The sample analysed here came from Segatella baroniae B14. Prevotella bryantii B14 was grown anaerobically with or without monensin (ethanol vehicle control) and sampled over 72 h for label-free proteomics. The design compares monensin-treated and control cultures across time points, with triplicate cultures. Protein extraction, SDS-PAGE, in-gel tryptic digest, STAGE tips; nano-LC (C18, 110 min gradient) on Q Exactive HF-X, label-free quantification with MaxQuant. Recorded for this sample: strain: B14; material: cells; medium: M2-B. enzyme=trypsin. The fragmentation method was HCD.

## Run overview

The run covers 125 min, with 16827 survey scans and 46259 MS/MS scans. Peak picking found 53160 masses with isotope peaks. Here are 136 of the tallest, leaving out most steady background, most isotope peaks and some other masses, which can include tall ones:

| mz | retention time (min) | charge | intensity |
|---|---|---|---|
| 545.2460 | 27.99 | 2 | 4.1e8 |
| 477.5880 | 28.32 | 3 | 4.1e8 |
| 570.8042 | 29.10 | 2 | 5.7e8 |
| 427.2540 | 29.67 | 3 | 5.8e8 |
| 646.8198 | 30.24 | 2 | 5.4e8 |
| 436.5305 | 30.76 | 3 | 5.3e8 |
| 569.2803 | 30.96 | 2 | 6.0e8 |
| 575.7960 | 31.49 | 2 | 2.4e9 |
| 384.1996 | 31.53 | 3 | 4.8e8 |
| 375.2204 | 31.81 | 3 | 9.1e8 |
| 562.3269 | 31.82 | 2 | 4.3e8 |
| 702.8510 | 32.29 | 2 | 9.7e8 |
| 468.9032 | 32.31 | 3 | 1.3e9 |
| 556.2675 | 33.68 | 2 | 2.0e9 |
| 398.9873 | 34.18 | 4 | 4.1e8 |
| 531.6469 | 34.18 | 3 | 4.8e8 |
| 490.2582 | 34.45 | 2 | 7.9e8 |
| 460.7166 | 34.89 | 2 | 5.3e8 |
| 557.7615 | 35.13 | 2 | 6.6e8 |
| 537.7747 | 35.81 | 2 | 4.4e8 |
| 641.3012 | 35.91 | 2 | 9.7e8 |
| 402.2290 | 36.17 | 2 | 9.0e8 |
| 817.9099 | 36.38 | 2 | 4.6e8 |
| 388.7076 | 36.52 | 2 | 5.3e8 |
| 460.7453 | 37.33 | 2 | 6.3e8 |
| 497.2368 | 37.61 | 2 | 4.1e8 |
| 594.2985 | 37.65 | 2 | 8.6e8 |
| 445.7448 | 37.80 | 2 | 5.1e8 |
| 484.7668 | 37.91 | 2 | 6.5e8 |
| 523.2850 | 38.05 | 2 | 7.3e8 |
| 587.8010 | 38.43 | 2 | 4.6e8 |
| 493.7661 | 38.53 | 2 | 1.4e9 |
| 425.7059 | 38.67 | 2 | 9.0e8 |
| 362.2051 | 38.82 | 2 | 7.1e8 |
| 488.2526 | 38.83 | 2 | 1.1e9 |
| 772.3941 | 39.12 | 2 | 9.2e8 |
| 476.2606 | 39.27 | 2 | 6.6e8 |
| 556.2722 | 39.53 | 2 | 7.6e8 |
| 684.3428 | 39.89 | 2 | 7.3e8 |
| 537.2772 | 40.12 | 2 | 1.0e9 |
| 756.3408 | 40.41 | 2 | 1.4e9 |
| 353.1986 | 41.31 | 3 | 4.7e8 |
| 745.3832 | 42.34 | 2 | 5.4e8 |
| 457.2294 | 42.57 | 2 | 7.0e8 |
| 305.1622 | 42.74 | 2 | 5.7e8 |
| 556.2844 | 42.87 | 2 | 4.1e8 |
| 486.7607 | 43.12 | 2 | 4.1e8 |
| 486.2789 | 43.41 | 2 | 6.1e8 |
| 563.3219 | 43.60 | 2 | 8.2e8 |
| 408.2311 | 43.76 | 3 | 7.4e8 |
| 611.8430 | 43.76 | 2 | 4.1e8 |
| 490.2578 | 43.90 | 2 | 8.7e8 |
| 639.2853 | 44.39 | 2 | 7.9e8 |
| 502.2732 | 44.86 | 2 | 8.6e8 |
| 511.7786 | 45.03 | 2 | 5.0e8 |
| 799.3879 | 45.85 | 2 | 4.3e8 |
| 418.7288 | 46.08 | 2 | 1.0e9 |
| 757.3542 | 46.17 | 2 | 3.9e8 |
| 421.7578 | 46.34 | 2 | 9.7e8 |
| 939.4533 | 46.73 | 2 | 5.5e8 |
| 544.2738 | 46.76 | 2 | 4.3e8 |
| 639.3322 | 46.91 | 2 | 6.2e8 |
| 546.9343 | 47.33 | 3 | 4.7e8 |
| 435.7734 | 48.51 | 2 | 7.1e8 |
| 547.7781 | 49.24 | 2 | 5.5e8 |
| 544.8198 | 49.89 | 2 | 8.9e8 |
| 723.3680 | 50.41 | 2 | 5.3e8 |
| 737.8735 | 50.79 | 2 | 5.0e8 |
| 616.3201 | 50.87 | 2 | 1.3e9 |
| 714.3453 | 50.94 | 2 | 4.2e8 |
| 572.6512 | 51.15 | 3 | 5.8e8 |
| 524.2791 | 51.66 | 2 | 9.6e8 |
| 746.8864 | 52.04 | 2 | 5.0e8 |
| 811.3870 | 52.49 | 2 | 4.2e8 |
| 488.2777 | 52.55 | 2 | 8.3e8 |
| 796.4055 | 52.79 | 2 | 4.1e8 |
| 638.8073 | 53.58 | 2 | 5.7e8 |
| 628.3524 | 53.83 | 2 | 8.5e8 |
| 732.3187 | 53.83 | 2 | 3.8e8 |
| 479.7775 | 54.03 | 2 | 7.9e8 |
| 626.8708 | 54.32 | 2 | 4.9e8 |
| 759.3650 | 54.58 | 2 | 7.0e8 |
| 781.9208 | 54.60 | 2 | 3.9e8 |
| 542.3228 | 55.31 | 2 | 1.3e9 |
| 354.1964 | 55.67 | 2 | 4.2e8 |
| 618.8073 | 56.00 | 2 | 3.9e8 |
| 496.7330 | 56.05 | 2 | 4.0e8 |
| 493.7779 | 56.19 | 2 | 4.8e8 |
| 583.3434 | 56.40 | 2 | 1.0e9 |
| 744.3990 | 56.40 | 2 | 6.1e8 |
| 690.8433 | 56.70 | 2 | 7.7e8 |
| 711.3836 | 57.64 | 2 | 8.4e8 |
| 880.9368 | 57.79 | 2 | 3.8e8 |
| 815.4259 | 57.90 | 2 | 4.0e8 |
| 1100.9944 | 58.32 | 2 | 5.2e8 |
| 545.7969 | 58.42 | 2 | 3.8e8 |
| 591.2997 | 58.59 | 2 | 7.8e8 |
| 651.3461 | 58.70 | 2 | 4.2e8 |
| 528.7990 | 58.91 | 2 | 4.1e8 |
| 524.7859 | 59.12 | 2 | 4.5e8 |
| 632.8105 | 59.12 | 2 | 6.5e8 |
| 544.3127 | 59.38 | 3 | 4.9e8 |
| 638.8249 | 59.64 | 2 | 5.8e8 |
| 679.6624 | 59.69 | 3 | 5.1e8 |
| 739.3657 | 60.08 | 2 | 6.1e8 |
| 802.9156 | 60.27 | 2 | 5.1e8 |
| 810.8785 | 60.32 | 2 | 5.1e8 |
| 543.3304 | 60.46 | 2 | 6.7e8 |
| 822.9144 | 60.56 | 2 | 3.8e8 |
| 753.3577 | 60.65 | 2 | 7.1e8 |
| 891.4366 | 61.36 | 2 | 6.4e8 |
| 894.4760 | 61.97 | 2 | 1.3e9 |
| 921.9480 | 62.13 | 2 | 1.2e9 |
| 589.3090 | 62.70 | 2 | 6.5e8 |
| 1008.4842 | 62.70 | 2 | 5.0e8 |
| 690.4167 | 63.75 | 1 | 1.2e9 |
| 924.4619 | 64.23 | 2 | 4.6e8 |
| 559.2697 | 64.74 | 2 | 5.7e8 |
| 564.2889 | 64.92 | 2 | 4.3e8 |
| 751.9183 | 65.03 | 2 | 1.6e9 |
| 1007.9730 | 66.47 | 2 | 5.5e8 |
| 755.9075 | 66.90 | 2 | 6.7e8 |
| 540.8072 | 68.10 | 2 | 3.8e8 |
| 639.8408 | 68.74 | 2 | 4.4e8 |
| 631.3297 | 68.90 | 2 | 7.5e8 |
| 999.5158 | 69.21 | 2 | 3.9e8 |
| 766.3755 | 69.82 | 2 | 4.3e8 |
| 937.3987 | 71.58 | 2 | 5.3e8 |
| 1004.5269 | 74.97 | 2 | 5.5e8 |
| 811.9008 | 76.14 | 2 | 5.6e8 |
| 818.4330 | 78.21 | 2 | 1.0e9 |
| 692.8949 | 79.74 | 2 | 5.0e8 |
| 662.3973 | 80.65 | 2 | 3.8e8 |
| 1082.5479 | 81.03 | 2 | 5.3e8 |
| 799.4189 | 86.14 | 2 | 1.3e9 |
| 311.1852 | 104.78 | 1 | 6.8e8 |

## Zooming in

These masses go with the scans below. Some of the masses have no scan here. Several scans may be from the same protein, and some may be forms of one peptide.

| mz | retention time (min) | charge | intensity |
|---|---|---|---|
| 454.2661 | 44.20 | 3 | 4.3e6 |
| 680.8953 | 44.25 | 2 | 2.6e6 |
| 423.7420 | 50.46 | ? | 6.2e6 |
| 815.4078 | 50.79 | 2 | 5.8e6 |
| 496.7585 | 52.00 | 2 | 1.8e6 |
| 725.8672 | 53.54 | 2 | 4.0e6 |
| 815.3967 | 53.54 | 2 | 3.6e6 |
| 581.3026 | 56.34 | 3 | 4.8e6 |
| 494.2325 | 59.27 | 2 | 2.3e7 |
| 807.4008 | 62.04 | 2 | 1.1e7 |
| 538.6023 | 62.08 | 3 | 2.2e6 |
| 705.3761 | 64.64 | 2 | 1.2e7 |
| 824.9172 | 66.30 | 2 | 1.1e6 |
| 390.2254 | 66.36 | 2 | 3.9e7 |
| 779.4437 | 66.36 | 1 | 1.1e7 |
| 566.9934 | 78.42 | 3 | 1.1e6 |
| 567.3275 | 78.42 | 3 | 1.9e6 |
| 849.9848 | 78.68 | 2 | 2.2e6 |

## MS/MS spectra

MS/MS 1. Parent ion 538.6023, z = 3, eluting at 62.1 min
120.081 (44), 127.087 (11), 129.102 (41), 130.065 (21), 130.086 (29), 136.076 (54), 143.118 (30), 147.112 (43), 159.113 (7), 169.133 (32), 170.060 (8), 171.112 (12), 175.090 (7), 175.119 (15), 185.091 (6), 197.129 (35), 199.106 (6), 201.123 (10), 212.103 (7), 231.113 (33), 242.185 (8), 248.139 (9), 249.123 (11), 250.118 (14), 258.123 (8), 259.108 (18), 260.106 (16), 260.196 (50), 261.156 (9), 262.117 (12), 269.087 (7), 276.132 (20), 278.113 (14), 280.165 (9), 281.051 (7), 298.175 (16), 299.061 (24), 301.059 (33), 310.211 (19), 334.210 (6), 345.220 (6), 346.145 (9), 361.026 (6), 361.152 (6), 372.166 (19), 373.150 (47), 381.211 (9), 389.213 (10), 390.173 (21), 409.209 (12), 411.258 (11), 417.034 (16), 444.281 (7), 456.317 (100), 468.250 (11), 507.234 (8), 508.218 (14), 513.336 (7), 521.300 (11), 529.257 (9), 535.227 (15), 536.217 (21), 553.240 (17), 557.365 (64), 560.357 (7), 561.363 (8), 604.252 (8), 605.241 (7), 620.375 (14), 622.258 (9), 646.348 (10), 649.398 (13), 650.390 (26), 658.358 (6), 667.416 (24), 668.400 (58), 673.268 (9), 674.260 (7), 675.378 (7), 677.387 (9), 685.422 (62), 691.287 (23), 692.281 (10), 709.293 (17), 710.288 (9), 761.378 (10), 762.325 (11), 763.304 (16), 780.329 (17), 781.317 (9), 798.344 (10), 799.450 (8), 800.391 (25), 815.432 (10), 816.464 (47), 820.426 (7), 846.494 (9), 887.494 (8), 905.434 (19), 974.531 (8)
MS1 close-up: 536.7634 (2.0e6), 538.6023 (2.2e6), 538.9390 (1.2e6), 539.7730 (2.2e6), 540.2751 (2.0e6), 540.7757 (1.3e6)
Interpretation: QFNYSSAMQTPVLK (prob. 0.99)
From: Large ribosomal subunit protein uL5 (rplE, D8E049, Segatella baroniae)
Assigned peaks:
120.081	F immonium
129.102	y1-H2O
130.086	y1-NH3
136.076	Y immonium
147.112	y1
169.133	int(PV-CO)
171.112	int(TP-CO)
197.129	int(PV)
199.106	int(TP)
242.185	y2-H2O
248.139	a2
250.118	int(NY-CO)
258.123	b2-H2O
259.108	b2-NH3
260.106	int(MQ)
260.196	y2
262.117	int(FN)
276.132	b2
278.113	int(NY)
280.165	int(TPV-H2O)
298.175	int(TPV)
310.211	int(PVL)
334.210	y6-H2O++
361.152	int(MQT)
372.166	b3-H2O
373.150	b3-NH3
390.173	b3
411.258	int(TPVL)
456.317	y4
535.227	b4-H2O
536.217	b4-NH3
553.240	b4
557.365	y5
622.258	b5-H2O
667.416	y6-H2O
668.400	y6-NH3
685.422	y6
709.293	b6-H2O
780.329	b7-H2O
781.317	b7-NH3
798.344	b7
816.464	y7
887.494	y8
974.531	y9

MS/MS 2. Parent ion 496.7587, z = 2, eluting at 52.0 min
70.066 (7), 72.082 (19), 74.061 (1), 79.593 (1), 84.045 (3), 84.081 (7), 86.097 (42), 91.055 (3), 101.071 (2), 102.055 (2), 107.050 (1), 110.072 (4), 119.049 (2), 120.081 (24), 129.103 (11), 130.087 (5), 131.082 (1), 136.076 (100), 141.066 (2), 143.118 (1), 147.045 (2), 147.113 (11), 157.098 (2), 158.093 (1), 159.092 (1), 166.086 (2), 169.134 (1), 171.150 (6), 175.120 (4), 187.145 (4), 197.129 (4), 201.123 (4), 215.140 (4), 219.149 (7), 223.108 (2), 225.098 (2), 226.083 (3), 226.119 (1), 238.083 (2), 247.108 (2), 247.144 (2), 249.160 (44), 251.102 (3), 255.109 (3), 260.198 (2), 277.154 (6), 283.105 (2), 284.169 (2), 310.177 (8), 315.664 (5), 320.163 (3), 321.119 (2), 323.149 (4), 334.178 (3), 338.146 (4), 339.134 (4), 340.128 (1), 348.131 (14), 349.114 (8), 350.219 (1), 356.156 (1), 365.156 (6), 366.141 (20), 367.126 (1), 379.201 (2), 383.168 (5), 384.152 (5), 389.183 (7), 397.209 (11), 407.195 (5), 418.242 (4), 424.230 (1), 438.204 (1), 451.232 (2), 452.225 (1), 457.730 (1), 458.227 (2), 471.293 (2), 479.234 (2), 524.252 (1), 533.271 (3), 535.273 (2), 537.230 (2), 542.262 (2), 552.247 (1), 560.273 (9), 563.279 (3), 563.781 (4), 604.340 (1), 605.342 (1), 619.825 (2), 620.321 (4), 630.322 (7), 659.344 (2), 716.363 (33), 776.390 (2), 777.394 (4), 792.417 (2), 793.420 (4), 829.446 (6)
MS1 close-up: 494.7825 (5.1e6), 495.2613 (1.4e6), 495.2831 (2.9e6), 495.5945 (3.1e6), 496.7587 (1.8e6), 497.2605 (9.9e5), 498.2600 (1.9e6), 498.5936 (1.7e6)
Interpretation: YLGVYSYK (prob. 0.99)
From: Multifunctional fusion protein (secD, D8DT26, Segatella baroniae)
Assigned peaks:
72.082	V immonium
84.081	K-NH3 immonium
86.097	L/I immonium
129.103	y1-H2O
130.087	y1-NH3
136.076	Y immonium
147.113	y1
157.098	int(GV)
223.108	int(YS-CO)
249.160	a2
251.102	int(YS)
277.154	b2
310.177	y2
320.163	int(GVY)
334.178	b3
379.201	y3-H2O
397.209	y3
407.195	int(GVYS)
542.262	y4-H2O
560.273	y4
659.344	y5
716.363	y6
829.446	y7
Looks chimeric with: ITFPDGSVR (2+), giving y1 175.120, b2 215.140, y4 418.242, y5 533.271, y6 630.322, y7 777.394

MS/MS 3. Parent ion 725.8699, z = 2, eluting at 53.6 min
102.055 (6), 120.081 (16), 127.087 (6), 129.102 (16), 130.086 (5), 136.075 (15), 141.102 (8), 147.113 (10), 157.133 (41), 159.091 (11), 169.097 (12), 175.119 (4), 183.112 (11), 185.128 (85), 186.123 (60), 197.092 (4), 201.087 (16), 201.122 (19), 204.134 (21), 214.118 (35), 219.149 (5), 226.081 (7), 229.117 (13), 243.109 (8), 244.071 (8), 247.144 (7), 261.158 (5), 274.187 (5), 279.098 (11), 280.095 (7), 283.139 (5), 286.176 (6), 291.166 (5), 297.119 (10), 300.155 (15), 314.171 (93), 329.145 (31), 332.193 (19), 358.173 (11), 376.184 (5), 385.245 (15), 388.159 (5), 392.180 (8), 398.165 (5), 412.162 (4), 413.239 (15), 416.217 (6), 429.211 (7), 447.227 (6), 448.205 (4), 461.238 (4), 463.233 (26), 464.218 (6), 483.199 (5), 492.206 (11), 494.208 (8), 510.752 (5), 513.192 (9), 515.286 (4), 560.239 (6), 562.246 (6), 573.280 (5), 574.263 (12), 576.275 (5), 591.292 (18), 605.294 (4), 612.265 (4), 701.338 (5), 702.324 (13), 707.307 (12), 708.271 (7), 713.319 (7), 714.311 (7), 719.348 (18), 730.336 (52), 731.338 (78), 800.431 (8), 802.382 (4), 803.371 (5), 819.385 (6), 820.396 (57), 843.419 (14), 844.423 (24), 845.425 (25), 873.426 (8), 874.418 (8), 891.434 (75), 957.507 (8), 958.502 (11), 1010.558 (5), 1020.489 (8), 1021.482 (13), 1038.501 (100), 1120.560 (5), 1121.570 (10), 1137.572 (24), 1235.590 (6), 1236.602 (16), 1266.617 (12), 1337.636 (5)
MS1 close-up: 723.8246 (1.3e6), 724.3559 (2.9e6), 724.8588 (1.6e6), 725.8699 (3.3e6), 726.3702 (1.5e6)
Interpretation: LAEVFATQQMQGK (prob. 0.99)
From: Multifunctional fusion protein (secD, D8DT26, Segatella baroniae)
Assigned peaks:
102.055	E immonium
120.081	F immonium
129.102	y1-H2O
130.086	y1-NH3
147.113	y1
157.133	a2
185.128	b2
186.123	y2-H2O
201.087	int(AE)
201.122	int(EV-CO)
204.134	y2
219.149	int(VF-CO)
229.117	int(EV)
247.144	int(VF)
286.176	a3
300.155	int(AEV)
314.171	b3
332.193	y3
358.173	int(TQQ)
376.184	int(EVF)
385.245	a4
413.239	b4
429.211	int(ATQQ)
463.233	y4
510.752	y9-H2O++
574.263	y5-NH3
591.292	y5
702.324	y6-NH3
719.348	y6
802.382	y7-H2O
803.371	y7-NH3
820.396	y7
843.419	b8-NH3
873.426	y8-H2O
891.434	y8
1020.489	y9-H2O
1021.482	y9-NH3
1038.501	y9
1137.572	y10
1266.617	y11

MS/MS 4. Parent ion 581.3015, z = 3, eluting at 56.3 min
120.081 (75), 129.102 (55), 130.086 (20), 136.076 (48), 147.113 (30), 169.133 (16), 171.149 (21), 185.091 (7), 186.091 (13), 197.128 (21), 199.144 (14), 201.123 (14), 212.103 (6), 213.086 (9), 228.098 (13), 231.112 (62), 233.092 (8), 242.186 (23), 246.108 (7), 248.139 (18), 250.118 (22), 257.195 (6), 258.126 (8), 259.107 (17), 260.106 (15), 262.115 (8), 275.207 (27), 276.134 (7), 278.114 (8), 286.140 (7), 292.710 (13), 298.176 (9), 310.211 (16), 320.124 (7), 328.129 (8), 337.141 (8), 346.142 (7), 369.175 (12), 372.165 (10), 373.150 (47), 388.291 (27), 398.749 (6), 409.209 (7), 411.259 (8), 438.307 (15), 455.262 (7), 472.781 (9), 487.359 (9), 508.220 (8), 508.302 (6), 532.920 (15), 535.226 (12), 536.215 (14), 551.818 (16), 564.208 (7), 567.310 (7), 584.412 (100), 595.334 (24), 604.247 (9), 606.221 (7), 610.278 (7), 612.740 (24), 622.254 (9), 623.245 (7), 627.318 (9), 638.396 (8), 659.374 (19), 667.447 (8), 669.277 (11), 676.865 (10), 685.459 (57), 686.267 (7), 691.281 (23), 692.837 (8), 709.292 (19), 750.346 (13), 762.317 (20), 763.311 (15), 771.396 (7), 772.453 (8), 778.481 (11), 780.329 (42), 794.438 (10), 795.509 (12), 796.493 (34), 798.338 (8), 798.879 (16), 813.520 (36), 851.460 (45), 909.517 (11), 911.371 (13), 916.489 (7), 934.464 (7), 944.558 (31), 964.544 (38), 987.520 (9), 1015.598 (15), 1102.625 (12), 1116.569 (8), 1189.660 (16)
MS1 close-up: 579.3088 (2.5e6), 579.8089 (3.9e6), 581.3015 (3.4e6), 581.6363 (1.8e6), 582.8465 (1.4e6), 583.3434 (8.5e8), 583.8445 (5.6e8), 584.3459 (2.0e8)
Against scan 1, this peptide measures about 128.10 Da heavier. Shared peaks include scan 1's b2, b7 and y1. Moved by the same mass: scan 1's y2 to 388.291 (y3 here), y4 to 584.412 (y5 here), y5 to 685.459 (y6 here), y6 to 813.520 (y7 here), y7 to 944.558 (y8 here).
Interpretation: QFNYSSAMQTPVLKK (prob. 0.99)
From: Large ribosomal subunit protein uL5 (rplE, D8E049, Segatella baroniae)
Assigned peaks:
120.081	F immonium
129.102	y1-H2O
130.086	y1-NH3
136.076	Y immonium
147.113	y1
169.133	int(PV-CO)
197.128	int(PV)
228.098	int(SSA-H2O)
242.186	int(LK)
246.108	int(SSA)
248.139	a2
250.118	int(NY-CO)
257.195	y2-H2O
258.126	b2-H2O
259.107	b2-NH3
260.106	int(MQ)
275.207	y2
276.134	b2
278.114	int(NY)
292.710	y5++
298.176	int(TPV)
310.211	int(PVL)
372.165	b3-H2O
373.150	b3-NH3
388.291	y3
398.749	y7-NH3++
411.259	int(TPVL)
438.307	int(PVLK)
472.781	y8++
487.359	y4
508.302	y9++
535.226	b4-H2O
536.215	b4-NH3
551.818	y10++
584.412	y5
595.334	y11++
623.245	b5-NH3
667.447	y6-H2O
676.865	y12++
685.459	y6
709.292	b6-H2O
780.329	b7-H2O
795.509	y7-H2O
796.493	y7-NH3
798.338	b7
813.520	y7
911.371	b8-H2O
944.558	y8
1015.598	y9
1102.625	y10
1189.660	y11
Looks chimeric with: FPDMHEAYDHQLIK (3+), giving y5 638.396, y7 916.489, y8 987.520, y9 1116.569

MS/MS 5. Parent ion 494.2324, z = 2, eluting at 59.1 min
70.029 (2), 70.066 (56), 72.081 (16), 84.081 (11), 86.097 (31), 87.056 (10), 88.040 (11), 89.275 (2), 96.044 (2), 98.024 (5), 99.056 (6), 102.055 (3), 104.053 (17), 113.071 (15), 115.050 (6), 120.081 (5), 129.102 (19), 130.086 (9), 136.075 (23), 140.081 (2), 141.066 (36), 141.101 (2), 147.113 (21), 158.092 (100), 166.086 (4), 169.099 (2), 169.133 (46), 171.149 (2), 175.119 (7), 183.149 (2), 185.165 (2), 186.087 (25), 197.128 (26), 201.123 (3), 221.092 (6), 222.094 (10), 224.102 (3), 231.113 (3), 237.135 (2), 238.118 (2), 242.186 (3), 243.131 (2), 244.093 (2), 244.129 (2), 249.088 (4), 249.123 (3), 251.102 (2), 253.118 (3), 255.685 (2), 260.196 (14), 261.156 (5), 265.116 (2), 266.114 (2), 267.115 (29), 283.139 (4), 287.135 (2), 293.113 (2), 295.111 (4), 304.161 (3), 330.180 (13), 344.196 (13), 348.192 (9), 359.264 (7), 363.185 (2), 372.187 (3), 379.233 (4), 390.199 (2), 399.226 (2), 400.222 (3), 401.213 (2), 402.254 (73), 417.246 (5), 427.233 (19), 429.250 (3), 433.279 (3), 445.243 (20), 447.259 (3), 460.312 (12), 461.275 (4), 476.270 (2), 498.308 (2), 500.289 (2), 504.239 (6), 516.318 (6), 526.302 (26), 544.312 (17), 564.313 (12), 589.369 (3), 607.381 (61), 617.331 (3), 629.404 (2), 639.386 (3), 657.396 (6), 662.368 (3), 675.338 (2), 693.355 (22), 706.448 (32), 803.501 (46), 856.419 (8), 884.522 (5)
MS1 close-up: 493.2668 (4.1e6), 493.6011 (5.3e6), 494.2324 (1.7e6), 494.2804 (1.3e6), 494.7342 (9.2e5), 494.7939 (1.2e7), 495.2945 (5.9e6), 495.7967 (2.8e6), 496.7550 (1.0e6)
Interpretation: MYEFLER (prob. 0.99)
From: Large ribosomal subunit protein uL5 (rplE, D8E049, Segatella baroniae)
Assigned peaks:
86.097	L/I immonium
102.055	E immonium
104.053	M immonium
120.081	F immonium
136.075	Y immonium
158.092	y1-NH3
175.119	y1
267.115	a2
287.135	y2-NH3
295.111	b2
304.161	y2
390.199	int(EFL)
400.222	y3-NH3
417.246	y3
564.313	y4
693.355	y5
856.419	y6
Looks chimeric with: NAPVFTVIK (2+), giving y1 147.113, b2 186.087, y2 260.196, b3 283.139, y3 359.264, y4 460.312, y5 607.381, y6 706.448, y7 803.501

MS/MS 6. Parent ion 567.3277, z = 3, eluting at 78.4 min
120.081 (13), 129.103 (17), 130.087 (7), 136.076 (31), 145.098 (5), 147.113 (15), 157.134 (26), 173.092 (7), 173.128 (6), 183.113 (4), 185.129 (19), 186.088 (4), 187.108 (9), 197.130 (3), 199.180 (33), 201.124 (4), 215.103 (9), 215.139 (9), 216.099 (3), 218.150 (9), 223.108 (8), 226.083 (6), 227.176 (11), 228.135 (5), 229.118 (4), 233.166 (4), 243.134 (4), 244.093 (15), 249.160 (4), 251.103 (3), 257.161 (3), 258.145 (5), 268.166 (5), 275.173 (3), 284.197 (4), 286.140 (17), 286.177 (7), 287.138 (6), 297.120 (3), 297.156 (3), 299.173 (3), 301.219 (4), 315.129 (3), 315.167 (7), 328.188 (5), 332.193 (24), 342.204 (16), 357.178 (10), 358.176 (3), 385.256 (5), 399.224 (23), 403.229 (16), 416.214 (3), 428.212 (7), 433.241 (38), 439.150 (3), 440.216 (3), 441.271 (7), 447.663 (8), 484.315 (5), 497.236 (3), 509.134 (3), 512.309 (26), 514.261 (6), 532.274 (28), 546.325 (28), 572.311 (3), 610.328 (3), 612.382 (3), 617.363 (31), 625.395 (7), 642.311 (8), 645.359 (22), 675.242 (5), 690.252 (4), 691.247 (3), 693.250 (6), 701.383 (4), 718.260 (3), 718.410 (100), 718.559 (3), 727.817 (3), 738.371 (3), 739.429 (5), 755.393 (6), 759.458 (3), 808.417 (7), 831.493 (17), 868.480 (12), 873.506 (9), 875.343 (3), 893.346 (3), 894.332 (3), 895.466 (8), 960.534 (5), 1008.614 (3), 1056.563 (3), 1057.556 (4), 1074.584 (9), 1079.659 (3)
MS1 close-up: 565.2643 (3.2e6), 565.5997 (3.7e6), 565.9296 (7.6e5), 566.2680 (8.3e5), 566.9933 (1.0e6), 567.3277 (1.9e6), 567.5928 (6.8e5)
Interpretation: IIDVAINEITAITGQK with an M+1 precursor (prob. 0.99)
From: Large ribosomal subunit protein uL5 (rplE, D8E049, Segatella baroniae)
Assigned peaks:
129.103	y1-H2O
130.087	y1-NH3
145.098	int(TA-CO)
147.113	y1
157.134	int(AI-CO)
173.092	int(TA)
185.129	int(AI)
186.088	int(GQ)
187.108	int(DV-CO)
197.130	int(IT-H2O)
199.180	a2
201.124	int(ID-CO)
215.103	int(DV)
215.139	int(IT)
216.099	int(NE-CO)
226.083	int(NE-H2O)
227.176	b2
228.135	int(IN)
229.118	int(ID)
243.134	int(EI)
244.093	int(NE)
257.161	y2-H2O
258.145	y2-NH3
268.166	int(ITA-H2O)
275.173	y2
284.197	int(VAI)
286.140	int(DVA)
286.177	int(ITA)
299.173	int(AIN)
315.167	y3-NH3
328.188	int(IDV)
332.193	y3
342.204	b3
357.178	int(INE)
399.224	int(IDVA)
416.214	y4-NH3
428.212	int(AINE)
433.241	y4
441.271	b4
484.315	a5
512.309	b5
546.325	y5
617.363	y6
625.395	b6
701.383	y7-NH3
718.410	y7
739.429	b7
831.493	y8
868.480	b8
960.534	y9
1056.563	y10-H2O
1057.556	y10-NH3
1074.584	y10

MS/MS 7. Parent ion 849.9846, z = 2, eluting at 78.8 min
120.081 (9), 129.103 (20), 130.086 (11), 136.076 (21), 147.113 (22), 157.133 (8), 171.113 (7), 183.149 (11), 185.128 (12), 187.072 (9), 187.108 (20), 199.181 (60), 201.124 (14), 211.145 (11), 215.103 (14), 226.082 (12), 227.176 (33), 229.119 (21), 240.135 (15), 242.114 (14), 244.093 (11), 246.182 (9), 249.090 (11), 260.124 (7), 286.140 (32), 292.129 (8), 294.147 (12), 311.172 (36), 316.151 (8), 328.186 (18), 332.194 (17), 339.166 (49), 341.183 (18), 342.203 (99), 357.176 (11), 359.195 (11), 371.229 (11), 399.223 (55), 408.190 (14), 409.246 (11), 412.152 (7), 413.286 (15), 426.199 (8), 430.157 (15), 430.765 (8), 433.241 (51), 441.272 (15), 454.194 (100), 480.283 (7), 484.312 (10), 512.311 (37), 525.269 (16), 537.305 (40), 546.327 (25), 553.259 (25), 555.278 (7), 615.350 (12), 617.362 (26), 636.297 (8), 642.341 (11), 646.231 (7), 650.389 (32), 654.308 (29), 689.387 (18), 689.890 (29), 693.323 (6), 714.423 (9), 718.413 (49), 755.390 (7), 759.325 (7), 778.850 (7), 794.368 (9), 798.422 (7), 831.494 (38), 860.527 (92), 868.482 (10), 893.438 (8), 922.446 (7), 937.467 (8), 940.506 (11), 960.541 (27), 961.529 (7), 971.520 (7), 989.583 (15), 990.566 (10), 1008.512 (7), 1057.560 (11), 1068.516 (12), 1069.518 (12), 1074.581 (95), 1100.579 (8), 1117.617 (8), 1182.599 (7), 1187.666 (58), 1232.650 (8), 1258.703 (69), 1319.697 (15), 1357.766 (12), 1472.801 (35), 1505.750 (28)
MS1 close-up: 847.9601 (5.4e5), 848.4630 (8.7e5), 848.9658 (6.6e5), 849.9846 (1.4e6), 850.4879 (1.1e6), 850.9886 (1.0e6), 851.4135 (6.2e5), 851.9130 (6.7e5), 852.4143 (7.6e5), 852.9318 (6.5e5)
Interpretation: IIDVAINEITAITGQK (prob. 0.99)
From: Large ribosomal subunit protein uL5 (rplE, D8E049, Segatella baroniae)
Assigned peaks:
129.103	y1-H2O
130.086	y1-NH3
147.113	y1
199.181	a2
227.176	b2
286.140	int(DVA)
328.186	int(IDV)
332.194	y3
339.166	int(INE-H2O)
342.203	b3
357.176	int(INE)
399.223	int(IDVA)
433.241	y4
441.272	b4
484.312	a5
512.311	b5
546.327	y5
617.362	y6
718.413	y7
831.494	y8
868.482	b8
960.541	y9
1057.560	y10-NH3
1074.581	y10
1187.666	y11
1258.703	y12
1357.766	y13
1472.801	y14

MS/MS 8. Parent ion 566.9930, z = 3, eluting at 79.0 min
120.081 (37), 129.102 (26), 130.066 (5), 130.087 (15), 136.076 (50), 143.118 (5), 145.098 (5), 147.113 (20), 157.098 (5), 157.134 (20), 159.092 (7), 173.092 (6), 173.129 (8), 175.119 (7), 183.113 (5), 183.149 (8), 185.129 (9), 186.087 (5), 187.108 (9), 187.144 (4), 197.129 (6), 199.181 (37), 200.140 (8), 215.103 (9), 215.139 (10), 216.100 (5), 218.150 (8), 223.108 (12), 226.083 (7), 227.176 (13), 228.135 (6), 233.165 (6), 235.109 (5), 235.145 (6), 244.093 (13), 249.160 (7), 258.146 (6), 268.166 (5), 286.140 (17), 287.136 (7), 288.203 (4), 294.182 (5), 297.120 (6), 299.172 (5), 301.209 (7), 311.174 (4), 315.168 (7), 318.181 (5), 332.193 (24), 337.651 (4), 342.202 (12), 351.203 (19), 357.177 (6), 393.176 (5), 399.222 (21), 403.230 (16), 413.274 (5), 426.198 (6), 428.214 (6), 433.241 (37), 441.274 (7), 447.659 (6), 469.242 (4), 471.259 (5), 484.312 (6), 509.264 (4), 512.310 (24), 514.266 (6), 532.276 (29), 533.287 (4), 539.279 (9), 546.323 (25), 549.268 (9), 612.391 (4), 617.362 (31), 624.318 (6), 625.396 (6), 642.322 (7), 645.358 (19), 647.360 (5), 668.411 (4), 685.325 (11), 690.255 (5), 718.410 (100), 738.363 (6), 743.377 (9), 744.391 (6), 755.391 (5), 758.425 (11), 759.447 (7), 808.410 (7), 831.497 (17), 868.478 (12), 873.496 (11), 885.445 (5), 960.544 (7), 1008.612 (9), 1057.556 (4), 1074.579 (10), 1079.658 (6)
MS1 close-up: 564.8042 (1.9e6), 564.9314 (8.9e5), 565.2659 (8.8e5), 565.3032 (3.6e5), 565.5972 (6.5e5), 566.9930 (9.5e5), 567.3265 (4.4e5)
The same neutral mass as scan 7, in a different charge state and at about the same time. Recurring here: that scan's y3, y4, y5, y6, y7, y8, y9 and y10.
Interpretation: IIDVAINEITAITGQK (prob. 0.99)
From: Large ribosomal subunit protein uL5 (rplE, D8E049, Segatella baroniae)
Assigned peaks:
129.102	y1-H2O
130.087	y1-NH3
147.113	y1
199.181	a2
227.176	b2
258.146	y2-NH3
286.140	int(DVA)
287.136	int(TGQ)
299.172	int(AIN)
315.168	y3-NH3
332.193	y3
342.202	b3
357.177	int(INE)
399.222	int(IDVA)
413.274	a4
428.214	int(AINE)
433.241	y4
441.274	b4
484.312	a5
512.310	b5
546.323	y5
617.362	y6
625.396	b6
718.410	y7
831.497	y8
868.478	b8
960.544	y9
1057.556	y10-NH3
1074.579	y10

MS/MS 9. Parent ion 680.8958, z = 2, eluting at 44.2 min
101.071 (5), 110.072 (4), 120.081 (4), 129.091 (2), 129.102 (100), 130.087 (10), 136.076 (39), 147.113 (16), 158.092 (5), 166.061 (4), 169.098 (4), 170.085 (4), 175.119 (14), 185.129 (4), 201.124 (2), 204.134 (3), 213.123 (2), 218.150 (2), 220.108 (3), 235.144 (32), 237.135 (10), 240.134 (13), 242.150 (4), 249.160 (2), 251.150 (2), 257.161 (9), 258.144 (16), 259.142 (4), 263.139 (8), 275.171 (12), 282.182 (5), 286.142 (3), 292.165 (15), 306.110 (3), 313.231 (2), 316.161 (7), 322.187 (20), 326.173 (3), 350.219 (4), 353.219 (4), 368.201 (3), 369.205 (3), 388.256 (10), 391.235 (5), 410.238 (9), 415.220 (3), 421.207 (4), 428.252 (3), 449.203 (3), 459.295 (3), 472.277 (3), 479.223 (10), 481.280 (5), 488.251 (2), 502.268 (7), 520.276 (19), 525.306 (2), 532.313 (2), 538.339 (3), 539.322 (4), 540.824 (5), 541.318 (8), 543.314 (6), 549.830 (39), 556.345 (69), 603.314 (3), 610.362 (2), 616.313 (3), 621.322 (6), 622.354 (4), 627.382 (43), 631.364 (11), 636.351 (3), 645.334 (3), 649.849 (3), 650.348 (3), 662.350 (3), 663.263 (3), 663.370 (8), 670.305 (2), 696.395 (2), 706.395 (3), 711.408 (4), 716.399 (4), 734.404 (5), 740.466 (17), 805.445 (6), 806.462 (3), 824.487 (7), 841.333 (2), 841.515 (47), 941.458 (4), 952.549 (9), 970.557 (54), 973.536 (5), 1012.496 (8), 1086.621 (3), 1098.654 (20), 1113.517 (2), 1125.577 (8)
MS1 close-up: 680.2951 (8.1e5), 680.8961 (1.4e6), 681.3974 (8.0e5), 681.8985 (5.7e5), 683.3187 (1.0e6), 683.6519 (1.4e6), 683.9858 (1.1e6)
Interpretation: VYKETIAPALQK (prob. 0.99)
From: Large ribosomal subunit protein uL5 (rplE, D8E049, Segatella baroniae)
Assigned peaks:
101.071	Q immonium
129.102	y1-H2O
130.087	y1-NH3
136.076	Y immonium
147.113	y1
169.098	int(AP)
185.129	int(IA)
235.144	a2
240.134	int(APA)
242.150	int(LQ)
257.161	y2-H2O
258.144	y2-NH3
263.139	b2
275.171	y2
282.182	int(IAP)
292.165	int(YK)
353.219	int(IAPA)
388.256	y3
391.235	b3
410.238	int(PALQ)
415.220	int(ETIA)
421.207	int(YKE)
459.295	y4
472.277	int(KETI)
502.268	b4-H2O
520.276	b4
539.322	y5-NH3
540.824	y10-H2O++
541.318	y10-NH3++
549.830	y10++
556.345	y5
603.314	b5-H2O
610.362	y6-NH3
621.322	b5
622.354	y11-H2O++
627.382	y6
631.364	y11++
716.399	b6-H2O
734.404	b6
740.466	y7
805.445	b7
824.487	y8-NH3
841.515	y8
952.549	y9-H2O
970.557	y9
973.536	b9
1086.621	b10
1098.654	y10

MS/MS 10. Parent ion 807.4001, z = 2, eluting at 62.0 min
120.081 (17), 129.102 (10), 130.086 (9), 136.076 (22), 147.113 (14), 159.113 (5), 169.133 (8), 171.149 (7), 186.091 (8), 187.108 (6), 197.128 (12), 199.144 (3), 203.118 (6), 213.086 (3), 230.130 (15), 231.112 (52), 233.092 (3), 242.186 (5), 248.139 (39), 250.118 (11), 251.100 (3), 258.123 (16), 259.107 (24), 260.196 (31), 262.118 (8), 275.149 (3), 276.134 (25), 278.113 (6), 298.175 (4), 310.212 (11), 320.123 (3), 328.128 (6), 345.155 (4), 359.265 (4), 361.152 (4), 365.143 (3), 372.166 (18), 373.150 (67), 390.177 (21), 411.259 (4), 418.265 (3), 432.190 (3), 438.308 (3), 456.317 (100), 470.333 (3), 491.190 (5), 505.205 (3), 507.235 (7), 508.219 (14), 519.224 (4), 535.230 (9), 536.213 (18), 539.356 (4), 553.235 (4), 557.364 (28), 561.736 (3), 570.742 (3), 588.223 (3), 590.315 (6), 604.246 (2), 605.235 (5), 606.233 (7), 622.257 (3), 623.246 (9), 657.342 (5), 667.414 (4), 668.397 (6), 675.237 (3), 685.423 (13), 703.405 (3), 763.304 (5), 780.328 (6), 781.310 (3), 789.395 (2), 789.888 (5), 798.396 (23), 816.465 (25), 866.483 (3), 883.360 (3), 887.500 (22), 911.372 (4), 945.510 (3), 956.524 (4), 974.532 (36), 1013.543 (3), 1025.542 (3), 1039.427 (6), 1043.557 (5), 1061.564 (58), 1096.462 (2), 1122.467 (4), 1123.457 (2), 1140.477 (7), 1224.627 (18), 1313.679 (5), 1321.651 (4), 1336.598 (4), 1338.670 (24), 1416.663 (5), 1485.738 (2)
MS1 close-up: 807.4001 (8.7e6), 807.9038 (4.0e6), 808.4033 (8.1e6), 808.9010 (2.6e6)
Same neutral mass as scan 1, at another charge and at about the same time. Shared peaks include scan 1's y1, y2, y4, y5, y6, y7, y8 and y9.
Interpretation: QFNYSSAMQTPVLK (prob. 0.99)
From: Large ribosomal subunit protein uL5 (rplE, D8E049, Segatella baroniae)
Assigned peaks:
120.081	F immonium
129.102	y1-H2O
130.086	y1-NH3
136.076	Y immonium
147.113	y1
169.133	int(PV-CO)
197.128	int(PV)
233.092	int(YS-H2O)
242.186	y2-H2O
248.139	a2
250.118	int(NY-CO)
251.100	int(YS)
258.123	b2-H2O
259.107	b2-NH3
260.196	y2
262.118	int(FN)
276.134	b2
278.113	int(NY)
298.175	int(TPV)
310.212	int(PVL)
359.265	y3
361.152	int(MQT)
365.143	int(NYS)
372.166	b3-H2O
373.150	b3-NH3
390.177	b3
411.259	int(TPVL)
432.190	int(AMQT)
438.308	y4-H2O
456.317	y4
535.230	b4-H2O
536.213	b4-NH3
539.356	y5-H2O
553.235	b4
557.364	y5
622.257	b5-H2O
623.246	b5-NH3
667.414	y6-H2O
668.397	y6-NH3
685.423	y6
780.328	b7-H2O
781.310	b7-NH3
798.396	precursor-H2O++
816.465	y7
887.500	y8
911.372	b8-H2O
956.524	y9-H2O
974.532	y9
1039.427	b9-H2O
1043.557	y10-H2O
1061.564	y10
1140.477	b10-H2O
1224.627	y11
1321.651	y12-NH3
1336.598	b12-H2O
1338.670	y12
1485.738	y13

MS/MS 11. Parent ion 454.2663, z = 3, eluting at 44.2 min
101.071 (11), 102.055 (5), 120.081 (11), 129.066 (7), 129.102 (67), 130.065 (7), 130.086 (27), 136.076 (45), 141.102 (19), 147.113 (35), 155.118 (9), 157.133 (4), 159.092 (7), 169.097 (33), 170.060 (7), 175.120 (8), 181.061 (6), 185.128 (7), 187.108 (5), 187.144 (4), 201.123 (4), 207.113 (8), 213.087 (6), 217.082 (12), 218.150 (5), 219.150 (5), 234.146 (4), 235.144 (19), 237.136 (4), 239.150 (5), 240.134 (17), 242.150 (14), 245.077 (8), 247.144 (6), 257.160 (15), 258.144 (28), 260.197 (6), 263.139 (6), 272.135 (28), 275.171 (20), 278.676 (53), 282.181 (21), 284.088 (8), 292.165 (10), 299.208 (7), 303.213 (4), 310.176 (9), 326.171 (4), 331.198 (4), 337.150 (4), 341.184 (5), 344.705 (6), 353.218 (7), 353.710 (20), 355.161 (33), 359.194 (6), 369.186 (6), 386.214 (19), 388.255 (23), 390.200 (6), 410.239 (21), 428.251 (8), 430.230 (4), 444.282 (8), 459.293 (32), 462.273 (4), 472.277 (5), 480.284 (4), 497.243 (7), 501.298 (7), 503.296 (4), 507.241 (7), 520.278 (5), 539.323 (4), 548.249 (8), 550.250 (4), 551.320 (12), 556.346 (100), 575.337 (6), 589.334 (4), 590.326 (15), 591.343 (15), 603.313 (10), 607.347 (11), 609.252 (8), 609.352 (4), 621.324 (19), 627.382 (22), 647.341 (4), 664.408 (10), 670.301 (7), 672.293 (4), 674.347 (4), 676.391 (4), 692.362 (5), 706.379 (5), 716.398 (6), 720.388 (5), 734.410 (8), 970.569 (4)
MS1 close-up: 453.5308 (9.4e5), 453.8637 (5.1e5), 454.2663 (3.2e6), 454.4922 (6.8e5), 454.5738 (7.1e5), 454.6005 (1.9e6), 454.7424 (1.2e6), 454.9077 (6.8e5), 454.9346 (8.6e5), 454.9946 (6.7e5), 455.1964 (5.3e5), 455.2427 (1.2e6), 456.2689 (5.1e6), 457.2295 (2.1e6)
Same neutral mass as scan 9, at another charge and at about the same time. The peaks in common include scan 9's b5, b6, y1, y2, y3, y4, y5 and y6.
Interpretation: VYKETIAPALQK (prob. 0.99)
From: Large ribosomal subunit protein uL5 (rplE, D8E049, Segatella baroniae)
Assigned peaks:
101.071	Q immonium
102.055	E immonium
129.102	y1-H2O
130.086	y1-NH3
136.076	Y immonium
147.113	y1
235.144	a2
240.134	int(APA)
257.160	y2-H2O
258.144	y2-NH3
263.139	b2
275.171	y2
278.676	y5++
282.181	int(IAP)
353.218	int(IAPA)
359.194	b6-NH3++
388.255	y3
410.239	int(PALQ)
459.293	y4
472.277	int(KETI)
520.278	b4
539.323	y5-NH3
556.346	y5
603.313	b5-H2O
621.324	b5
627.382	y6
716.398	b6-H2O
734.410	b6

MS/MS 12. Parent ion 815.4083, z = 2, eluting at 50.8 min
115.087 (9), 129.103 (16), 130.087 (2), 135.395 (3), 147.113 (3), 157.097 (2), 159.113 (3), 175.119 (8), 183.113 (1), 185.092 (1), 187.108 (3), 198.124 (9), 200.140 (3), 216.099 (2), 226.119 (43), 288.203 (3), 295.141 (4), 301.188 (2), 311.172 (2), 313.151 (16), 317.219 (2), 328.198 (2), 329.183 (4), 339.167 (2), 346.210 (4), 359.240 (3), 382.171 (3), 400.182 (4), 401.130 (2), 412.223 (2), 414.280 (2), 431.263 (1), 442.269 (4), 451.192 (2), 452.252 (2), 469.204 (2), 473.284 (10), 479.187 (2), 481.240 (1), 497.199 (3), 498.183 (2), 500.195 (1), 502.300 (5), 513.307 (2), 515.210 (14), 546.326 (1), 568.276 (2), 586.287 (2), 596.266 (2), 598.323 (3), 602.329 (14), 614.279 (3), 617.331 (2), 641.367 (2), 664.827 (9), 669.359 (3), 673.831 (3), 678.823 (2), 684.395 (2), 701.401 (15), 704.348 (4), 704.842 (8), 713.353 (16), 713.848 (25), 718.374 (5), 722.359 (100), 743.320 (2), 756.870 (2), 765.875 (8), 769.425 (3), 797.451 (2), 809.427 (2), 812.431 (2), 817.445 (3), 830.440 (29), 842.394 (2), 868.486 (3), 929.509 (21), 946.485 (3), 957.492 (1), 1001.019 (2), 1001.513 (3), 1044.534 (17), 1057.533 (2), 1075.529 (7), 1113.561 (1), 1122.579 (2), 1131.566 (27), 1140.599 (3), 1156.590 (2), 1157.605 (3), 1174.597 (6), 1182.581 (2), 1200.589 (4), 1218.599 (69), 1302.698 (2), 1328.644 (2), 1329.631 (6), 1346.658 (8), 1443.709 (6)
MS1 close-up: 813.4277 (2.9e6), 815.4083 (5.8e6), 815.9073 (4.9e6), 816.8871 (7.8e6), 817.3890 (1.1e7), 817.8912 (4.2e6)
Interpretation: VSPQSSDVEVENAIR (prob. 0.99)
From: Multifunctional fusion protein (secD, D8DT26, Segatella baroniae)
Assigned peaks:
157.097	int(SP-CO)
159.113	a2
175.119	y1
185.092	int(SP)
187.108	b2
198.124	int(PQ-CO)
216.099	int(QS)
226.119	int(PQ)
288.203	y2
295.141	int(SPQ-H2O)
313.151	int(SPQ)
359.240	y3
400.182	int(SPQS)
412.223	b4
473.284	y4
481.240	b5-H2O
515.210	int(PQSSD)
568.276	b6-H2O
586.287	b6
602.329	y5
614.279	int(PQSSDV)
664.827	y12-H2O++
673.831	y12++
701.401	y6
713.353	y13-H2O++
713.848	y13-NH3++
722.359	y13++
756.870	y14-H2O++
765.875	y14++
812.431	y7-H2O
830.440	y7
929.509	y8
1044.534	y9
1113.561	y10-H2O
1131.566	y10
1200.589	y11-H2O
1218.599	y11
1328.644	y12-H2O
1329.631	y12-NH3
1346.658	y12
1443.709	y13

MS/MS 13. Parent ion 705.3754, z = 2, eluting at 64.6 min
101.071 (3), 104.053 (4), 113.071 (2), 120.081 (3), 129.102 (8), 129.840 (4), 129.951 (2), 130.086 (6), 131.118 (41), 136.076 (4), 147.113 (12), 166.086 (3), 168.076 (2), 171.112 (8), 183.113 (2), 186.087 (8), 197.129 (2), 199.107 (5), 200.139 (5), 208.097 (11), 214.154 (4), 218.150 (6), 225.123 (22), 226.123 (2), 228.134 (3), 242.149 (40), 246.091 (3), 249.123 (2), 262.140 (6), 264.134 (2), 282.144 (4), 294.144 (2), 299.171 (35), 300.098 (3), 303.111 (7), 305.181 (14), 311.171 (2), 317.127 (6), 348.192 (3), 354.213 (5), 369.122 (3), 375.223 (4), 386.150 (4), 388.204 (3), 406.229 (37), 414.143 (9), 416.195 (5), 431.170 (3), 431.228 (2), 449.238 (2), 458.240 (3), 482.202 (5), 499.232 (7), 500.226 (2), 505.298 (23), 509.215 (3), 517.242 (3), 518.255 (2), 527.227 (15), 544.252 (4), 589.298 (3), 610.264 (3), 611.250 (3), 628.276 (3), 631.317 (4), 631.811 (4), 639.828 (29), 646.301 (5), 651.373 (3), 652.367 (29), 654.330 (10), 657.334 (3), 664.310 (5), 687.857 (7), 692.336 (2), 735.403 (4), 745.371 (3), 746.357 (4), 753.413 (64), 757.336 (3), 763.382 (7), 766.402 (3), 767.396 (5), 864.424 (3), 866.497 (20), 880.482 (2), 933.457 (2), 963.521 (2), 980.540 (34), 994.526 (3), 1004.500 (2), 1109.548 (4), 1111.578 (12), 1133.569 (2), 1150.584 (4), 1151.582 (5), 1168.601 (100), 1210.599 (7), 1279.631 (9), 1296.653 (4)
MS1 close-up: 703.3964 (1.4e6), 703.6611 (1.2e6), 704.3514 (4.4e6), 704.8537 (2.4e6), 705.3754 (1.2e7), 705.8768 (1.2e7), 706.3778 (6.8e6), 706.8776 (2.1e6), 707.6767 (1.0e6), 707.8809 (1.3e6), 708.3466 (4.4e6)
Interpretation: IQGMNITFVTSAK (prob. 0.99)
From: Large ribosomal subunit protein uL5 (rplE, D8E049, Segatella baroniae)
Assigned peaks:
101.071	Q immonium
104.053	M immonium
120.081	F immonium
129.102	y1-H2O
130.086	y1-NH3
147.113	y1
186.087	int(QG)
200.139	y2-H2O
214.154	a2
218.150	y2
225.123	b2-NH3
228.134	int(NI)
242.149	b2
246.091	int(MN)
249.123	int(TF)
282.144	b3-NH3
299.171	b3
303.111	int(GMN)
305.181	y3
317.127	int(QGM)
348.192	int(TFV)
406.229	y4
416.195	int(GMNI)
431.170	int(QGMN)
449.238	int(TFVT)
505.298	y5
527.227	b5-NH3
544.252	b5
639.828	y12-H2O++
652.367	y6
657.334	b6
735.403	y7-H2O
753.413	y7
866.497	y8
963.521	y9-NH3
980.540	y9
1111.578	y10
1150.584	y11-H2O
1151.582	y11-NH3
1168.601	y11
1279.631	y12-NH3
1296.653	y12
Looks chimeric with: TPTDNIDYLLDK (2+), giving b2 199.107, y2 262.140, y3 375.223, y5 651.373, b7 757.336, y6 766.402

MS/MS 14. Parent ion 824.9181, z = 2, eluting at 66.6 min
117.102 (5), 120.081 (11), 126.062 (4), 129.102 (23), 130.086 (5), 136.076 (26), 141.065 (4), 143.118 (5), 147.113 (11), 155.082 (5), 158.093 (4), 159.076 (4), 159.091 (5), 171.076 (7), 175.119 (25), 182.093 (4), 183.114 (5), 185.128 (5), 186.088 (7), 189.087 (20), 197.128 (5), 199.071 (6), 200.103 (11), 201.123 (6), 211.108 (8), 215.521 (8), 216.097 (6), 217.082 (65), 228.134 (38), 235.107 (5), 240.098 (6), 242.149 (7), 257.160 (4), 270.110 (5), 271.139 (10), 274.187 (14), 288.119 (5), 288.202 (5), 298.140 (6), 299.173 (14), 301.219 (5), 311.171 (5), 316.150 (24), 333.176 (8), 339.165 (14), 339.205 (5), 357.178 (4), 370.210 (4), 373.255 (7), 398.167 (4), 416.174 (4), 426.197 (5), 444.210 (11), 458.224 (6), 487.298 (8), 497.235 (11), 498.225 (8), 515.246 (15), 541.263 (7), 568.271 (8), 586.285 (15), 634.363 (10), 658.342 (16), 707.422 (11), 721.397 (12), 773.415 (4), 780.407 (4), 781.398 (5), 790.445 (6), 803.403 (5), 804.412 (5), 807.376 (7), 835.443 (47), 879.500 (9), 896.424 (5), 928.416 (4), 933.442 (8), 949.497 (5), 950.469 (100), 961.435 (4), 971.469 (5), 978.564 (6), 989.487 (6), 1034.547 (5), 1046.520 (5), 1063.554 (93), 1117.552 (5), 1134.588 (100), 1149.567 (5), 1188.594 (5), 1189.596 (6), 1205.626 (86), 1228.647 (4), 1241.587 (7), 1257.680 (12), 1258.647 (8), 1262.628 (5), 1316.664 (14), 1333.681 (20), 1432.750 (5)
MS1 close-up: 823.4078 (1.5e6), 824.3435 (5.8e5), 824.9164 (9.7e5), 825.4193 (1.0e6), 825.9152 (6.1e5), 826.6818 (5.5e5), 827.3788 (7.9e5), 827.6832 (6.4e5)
Interpretation: SEVQAAIDNSFNVVR (prob. 0.99)
From: Multifunctional fusion protein (secD, D8DT26, Segatella baroniae)
Assigned peaks:
120.081	F immonium
158.093	y1-NH3
175.119	y1
185.128	int(AI)
189.087	a2
199.071	b2-H2O
200.103	int(QA)
217.082	b2
228.134	int(VQ)
235.107	int(SF)
257.160	y2-NH3
271.139	int(QAA)
274.187	y2
298.140	b3-H2O
299.173	int(VQA)
316.150	b3
339.165	int(EVQ-H2O)
357.178	int(EVQ)
370.210	int(VQAA)
373.255	y3
426.197	b4-H2O
444.210	b4
487.298	y4
497.235	b5-H2O
498.225	b5-NH3
515.246	b5
568.271	b6-H2O
586.285	b6
634.363	y5
658.342	y12-H2O++
721.397	y6
781.398	y14++
835.443	y7
933.442	y8-NH3
950.469	y8
1046.520	y9-NH3
1063.554	y9
1117.552	y10-NH3
1134.588	y10
1188.594	y11-NH3
1189.596	y11-NH3 13C
1205.626	y11
1316.664	y12-NH3
1333.681	y12
1432.750	y13

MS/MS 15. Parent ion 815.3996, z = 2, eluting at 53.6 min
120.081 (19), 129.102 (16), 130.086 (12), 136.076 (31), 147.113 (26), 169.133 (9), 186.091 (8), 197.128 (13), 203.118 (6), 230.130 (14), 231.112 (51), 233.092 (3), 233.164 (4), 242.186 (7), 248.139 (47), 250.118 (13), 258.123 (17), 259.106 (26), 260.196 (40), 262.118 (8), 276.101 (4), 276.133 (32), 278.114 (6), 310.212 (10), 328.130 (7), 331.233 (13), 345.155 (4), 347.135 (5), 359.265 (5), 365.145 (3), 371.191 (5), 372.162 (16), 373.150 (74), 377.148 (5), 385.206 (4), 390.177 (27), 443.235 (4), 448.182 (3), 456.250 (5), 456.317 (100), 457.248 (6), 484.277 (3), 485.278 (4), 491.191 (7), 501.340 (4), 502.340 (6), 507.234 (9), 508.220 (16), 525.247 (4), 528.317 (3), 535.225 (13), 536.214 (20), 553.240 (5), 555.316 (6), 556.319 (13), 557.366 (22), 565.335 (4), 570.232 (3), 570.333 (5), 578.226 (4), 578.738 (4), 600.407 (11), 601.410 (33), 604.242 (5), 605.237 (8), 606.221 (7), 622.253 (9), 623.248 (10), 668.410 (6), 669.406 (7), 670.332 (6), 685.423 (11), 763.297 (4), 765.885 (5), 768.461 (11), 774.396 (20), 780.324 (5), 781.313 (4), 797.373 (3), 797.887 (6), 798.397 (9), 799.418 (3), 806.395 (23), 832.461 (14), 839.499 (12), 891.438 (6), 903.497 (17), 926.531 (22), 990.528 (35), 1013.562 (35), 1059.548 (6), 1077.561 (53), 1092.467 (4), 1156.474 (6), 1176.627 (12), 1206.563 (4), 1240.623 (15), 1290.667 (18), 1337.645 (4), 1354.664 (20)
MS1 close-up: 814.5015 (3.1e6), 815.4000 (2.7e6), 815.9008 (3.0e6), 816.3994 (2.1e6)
Relative to scan 10, the neutral mass is about 16.00 Da heavier. Shared peaks include scan 10's b3, b4, y1, y2, y3, y4, y5 and y6. Moved by the same mass: scan 10's y7 to 832.461, y8 to 903.497, y9 to 990.528, y10 to 1077.561, y11 to 1240.623.
Interpretation: QFNYSSAM(+15.99)QTPVLK (prob. 0.99)
From: Large ribosomal subunit protein uL5 (rplE, D8E049, Segatella baroniae)
Assigned peaks:
120.081	F immonium
129.102	y1-H2O
130.086	y1-NH3
136.076	Y immonium
147.113	y1
169.133	int(PV-CO)
197.128	int(PV)
242.186	y2-H2O
248.139	a2
250.118	int(NY-CO)
258.123	b2-H2O
259.106	b2-NH3
260.196	y2
262.118	int(FN)
276.101	int(M(+15.99)Q)
276.133	b2
278.114	int(NY)
310.212	int(PVL)
347.135	int(NYS-H2O)
359.265	y3
365.145	int(NYS)
373.150	b3-NH3
377.148	int(M(+15.99)QT)
390.177	b3
456.317	y4
525.247	a4
535.225	b4-H2O
536.214	b4-NH3
553.240	b4
557.366	y5
623.248	b5-NH3
685.423	y6
768.461	y7-CH4SO
780.324	b7-H2O
781.313	b7-NH3
806.395	precursor-H2O++
832.461	y7
839.499	y8-CH4SO
903.497	y8
926.531	y9-CH4SO
990.528	y9
1013.562	y10-CH4SO
1059.548	y10-H2O
1077.561	y10
1156.474	b10-H2O
1176.627	y11-CH4SO
1240.623	y11
1290.667	y12-CH4SO
1337.645	y12-NH3
1354.664	y12

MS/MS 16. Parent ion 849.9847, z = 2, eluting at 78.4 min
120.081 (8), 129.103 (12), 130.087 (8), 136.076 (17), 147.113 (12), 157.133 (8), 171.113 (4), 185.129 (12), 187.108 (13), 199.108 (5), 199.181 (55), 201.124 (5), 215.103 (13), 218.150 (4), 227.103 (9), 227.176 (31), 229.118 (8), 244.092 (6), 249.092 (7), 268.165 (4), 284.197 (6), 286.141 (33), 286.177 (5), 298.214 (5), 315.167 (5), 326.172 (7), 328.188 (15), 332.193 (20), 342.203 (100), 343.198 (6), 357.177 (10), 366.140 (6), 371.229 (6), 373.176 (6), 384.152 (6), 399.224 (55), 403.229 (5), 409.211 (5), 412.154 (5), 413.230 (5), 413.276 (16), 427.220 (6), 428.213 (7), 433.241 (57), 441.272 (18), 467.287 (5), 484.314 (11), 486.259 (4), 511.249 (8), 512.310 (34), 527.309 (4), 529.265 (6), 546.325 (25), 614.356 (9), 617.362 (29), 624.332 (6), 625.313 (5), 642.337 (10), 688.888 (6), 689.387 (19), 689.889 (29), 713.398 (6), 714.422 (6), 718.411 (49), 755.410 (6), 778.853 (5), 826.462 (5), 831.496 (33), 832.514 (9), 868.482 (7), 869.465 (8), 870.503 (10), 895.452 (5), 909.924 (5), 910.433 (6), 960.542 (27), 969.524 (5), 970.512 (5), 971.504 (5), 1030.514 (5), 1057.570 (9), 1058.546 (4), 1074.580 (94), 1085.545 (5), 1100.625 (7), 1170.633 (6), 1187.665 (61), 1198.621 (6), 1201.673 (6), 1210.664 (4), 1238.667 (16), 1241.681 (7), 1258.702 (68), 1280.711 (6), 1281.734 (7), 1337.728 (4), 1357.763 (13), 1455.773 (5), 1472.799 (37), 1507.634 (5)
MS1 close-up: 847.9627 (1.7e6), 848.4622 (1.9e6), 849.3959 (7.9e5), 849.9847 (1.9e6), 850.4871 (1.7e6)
Same precursor as scan 7 and at about the same time. The peaks in common include that scan's y7, y8, y9, y10, y11, y12, y13 and y14.
Interpretation: IIDVAINEITAITGQK (prob. 0.99)
From: Large ribosomal subunit protein uL5 (rplE, D8E049, Segatella baroniae)
Assigned peaks:
129.103	y1-H2O
130.087	y1-NH3
147.113	y1
157.133	int(AI-CO)
171.113	int(VA)
185.129	int(AI)
187.108	int(DV-CO)
199.181	a2
201.124	int(ID-CO)
215.103	int(DV)
227.176	b2
229.118	int(ID)
244.092	int(NE)
268.165	int(ITA-H2O)
284.197	int(VAI)
286.141	int(DVA)
286.177	int(ITA)
315.167	y3-NH3
328.188	int(IDV)
332.193	y3
342.203	b3
343.198	int(AITG)
357.177	int(INE)
399.224	int(IDVA)
413.276	a4
428.213	int(AINE)
433.241	y4
441.272	b4
484.314	a5
512.310	b5
546.325	y5
617.362	y6
718.411	y7
831.496	y8
868.482	b8
960.542	y9
1074.580	y10
1170.633	y11-NH3
1187.665	y11
1241.681	y12-NH3
1258.702	y12
1357.763	y13
1455.773	y14-NH3
1472.799	y14

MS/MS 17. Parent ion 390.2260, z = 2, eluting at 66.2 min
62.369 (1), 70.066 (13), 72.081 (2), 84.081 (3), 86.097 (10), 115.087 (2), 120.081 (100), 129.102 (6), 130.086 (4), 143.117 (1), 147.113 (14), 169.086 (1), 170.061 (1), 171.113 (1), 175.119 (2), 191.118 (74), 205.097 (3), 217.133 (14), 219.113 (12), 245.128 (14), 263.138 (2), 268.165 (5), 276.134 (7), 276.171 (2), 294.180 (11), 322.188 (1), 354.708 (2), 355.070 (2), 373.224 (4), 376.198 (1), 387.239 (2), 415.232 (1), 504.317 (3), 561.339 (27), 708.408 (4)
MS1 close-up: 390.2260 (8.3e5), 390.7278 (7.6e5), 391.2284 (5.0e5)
Interpretation: AFGLPFK (prob. 0.99)
From: Large ribosomal subunit protein uL5 (rplE, D8E049, Segatella baroniae)
Assigned peaks:
70.066	P immonium
84.081	K-NH3 immonium
86.097	L/I immonium
120.081	F immonium
129.102	y1-H2O
130.086	y1-NH3
143.117	int(GL-CO)
147.113	y1
171.113	int(GL)
191.118	a2
205.097	int(FG)
217.133	int(PF-CO)
219.113	b2
245.128	int(PF)
268.165	int(GLP)
276.134	b3
276.171	y2-H2O
294.180	y2
354.708	y6++
373.224	y3-H2O
415.232	int(FGLP)
504.317	y4
561.339	y5
708.408	y6

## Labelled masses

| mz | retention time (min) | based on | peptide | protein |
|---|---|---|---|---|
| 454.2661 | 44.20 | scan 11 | VYKETIAPALQK | rplE |
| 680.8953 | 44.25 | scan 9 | VYKETIAPALQK | rplE |
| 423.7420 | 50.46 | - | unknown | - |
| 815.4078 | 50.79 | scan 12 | VSPQSSDVEVENAIR | secD |
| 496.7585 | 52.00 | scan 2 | YLGVYSYK | secD |
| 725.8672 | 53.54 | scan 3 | LAEVFATQQMQGK | secD |
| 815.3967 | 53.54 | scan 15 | QFNYSSAM(+15.99)QTPVLK | rplE |
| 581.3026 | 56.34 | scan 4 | QFNYSSAMQTPVLKK | rplE |
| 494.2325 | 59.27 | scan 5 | MYEFLER | rplE |
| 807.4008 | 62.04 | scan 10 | QFNYSSAMQTPVLK | rplE |
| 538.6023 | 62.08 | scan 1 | QFNYSSAMQTPVLK | rplE |
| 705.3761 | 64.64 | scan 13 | IQGMNITFVTSAK | rplE |
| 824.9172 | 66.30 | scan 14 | SEVQAAIDNSFNVVR | secD |
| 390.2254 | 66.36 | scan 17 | AFGLPFK | rplE |
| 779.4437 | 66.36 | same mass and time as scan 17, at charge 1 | AFGLPFK | rplE |
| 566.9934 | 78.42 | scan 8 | IIDVAINEITAITGQK | rplE |
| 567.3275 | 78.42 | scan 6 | IIDVAINEITAITGQK with an M+1 precursor | rplE |
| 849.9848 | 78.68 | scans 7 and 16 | IIDVAINEITAITGQK | rplE |

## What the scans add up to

- Scans 1, 4, 5, 6, 7, 8, 9, 10, 11, 13, 15, 16 and 17: 7 peptides of Large ribosomal subunit protein uL5 (rplE, D8E049, Segatella baroniae). These scans cover residues 9-35, 51-66, 98-104, 150-162 and 173-179 of its 184 residues.
- Scans 2, 3, 12 and 14: 4 peptides of Multifunctional fusion protein (secD, D8DT26, Segatella baroniae). These scans cover residues 53-60 and 136-178 of its 1014 residues.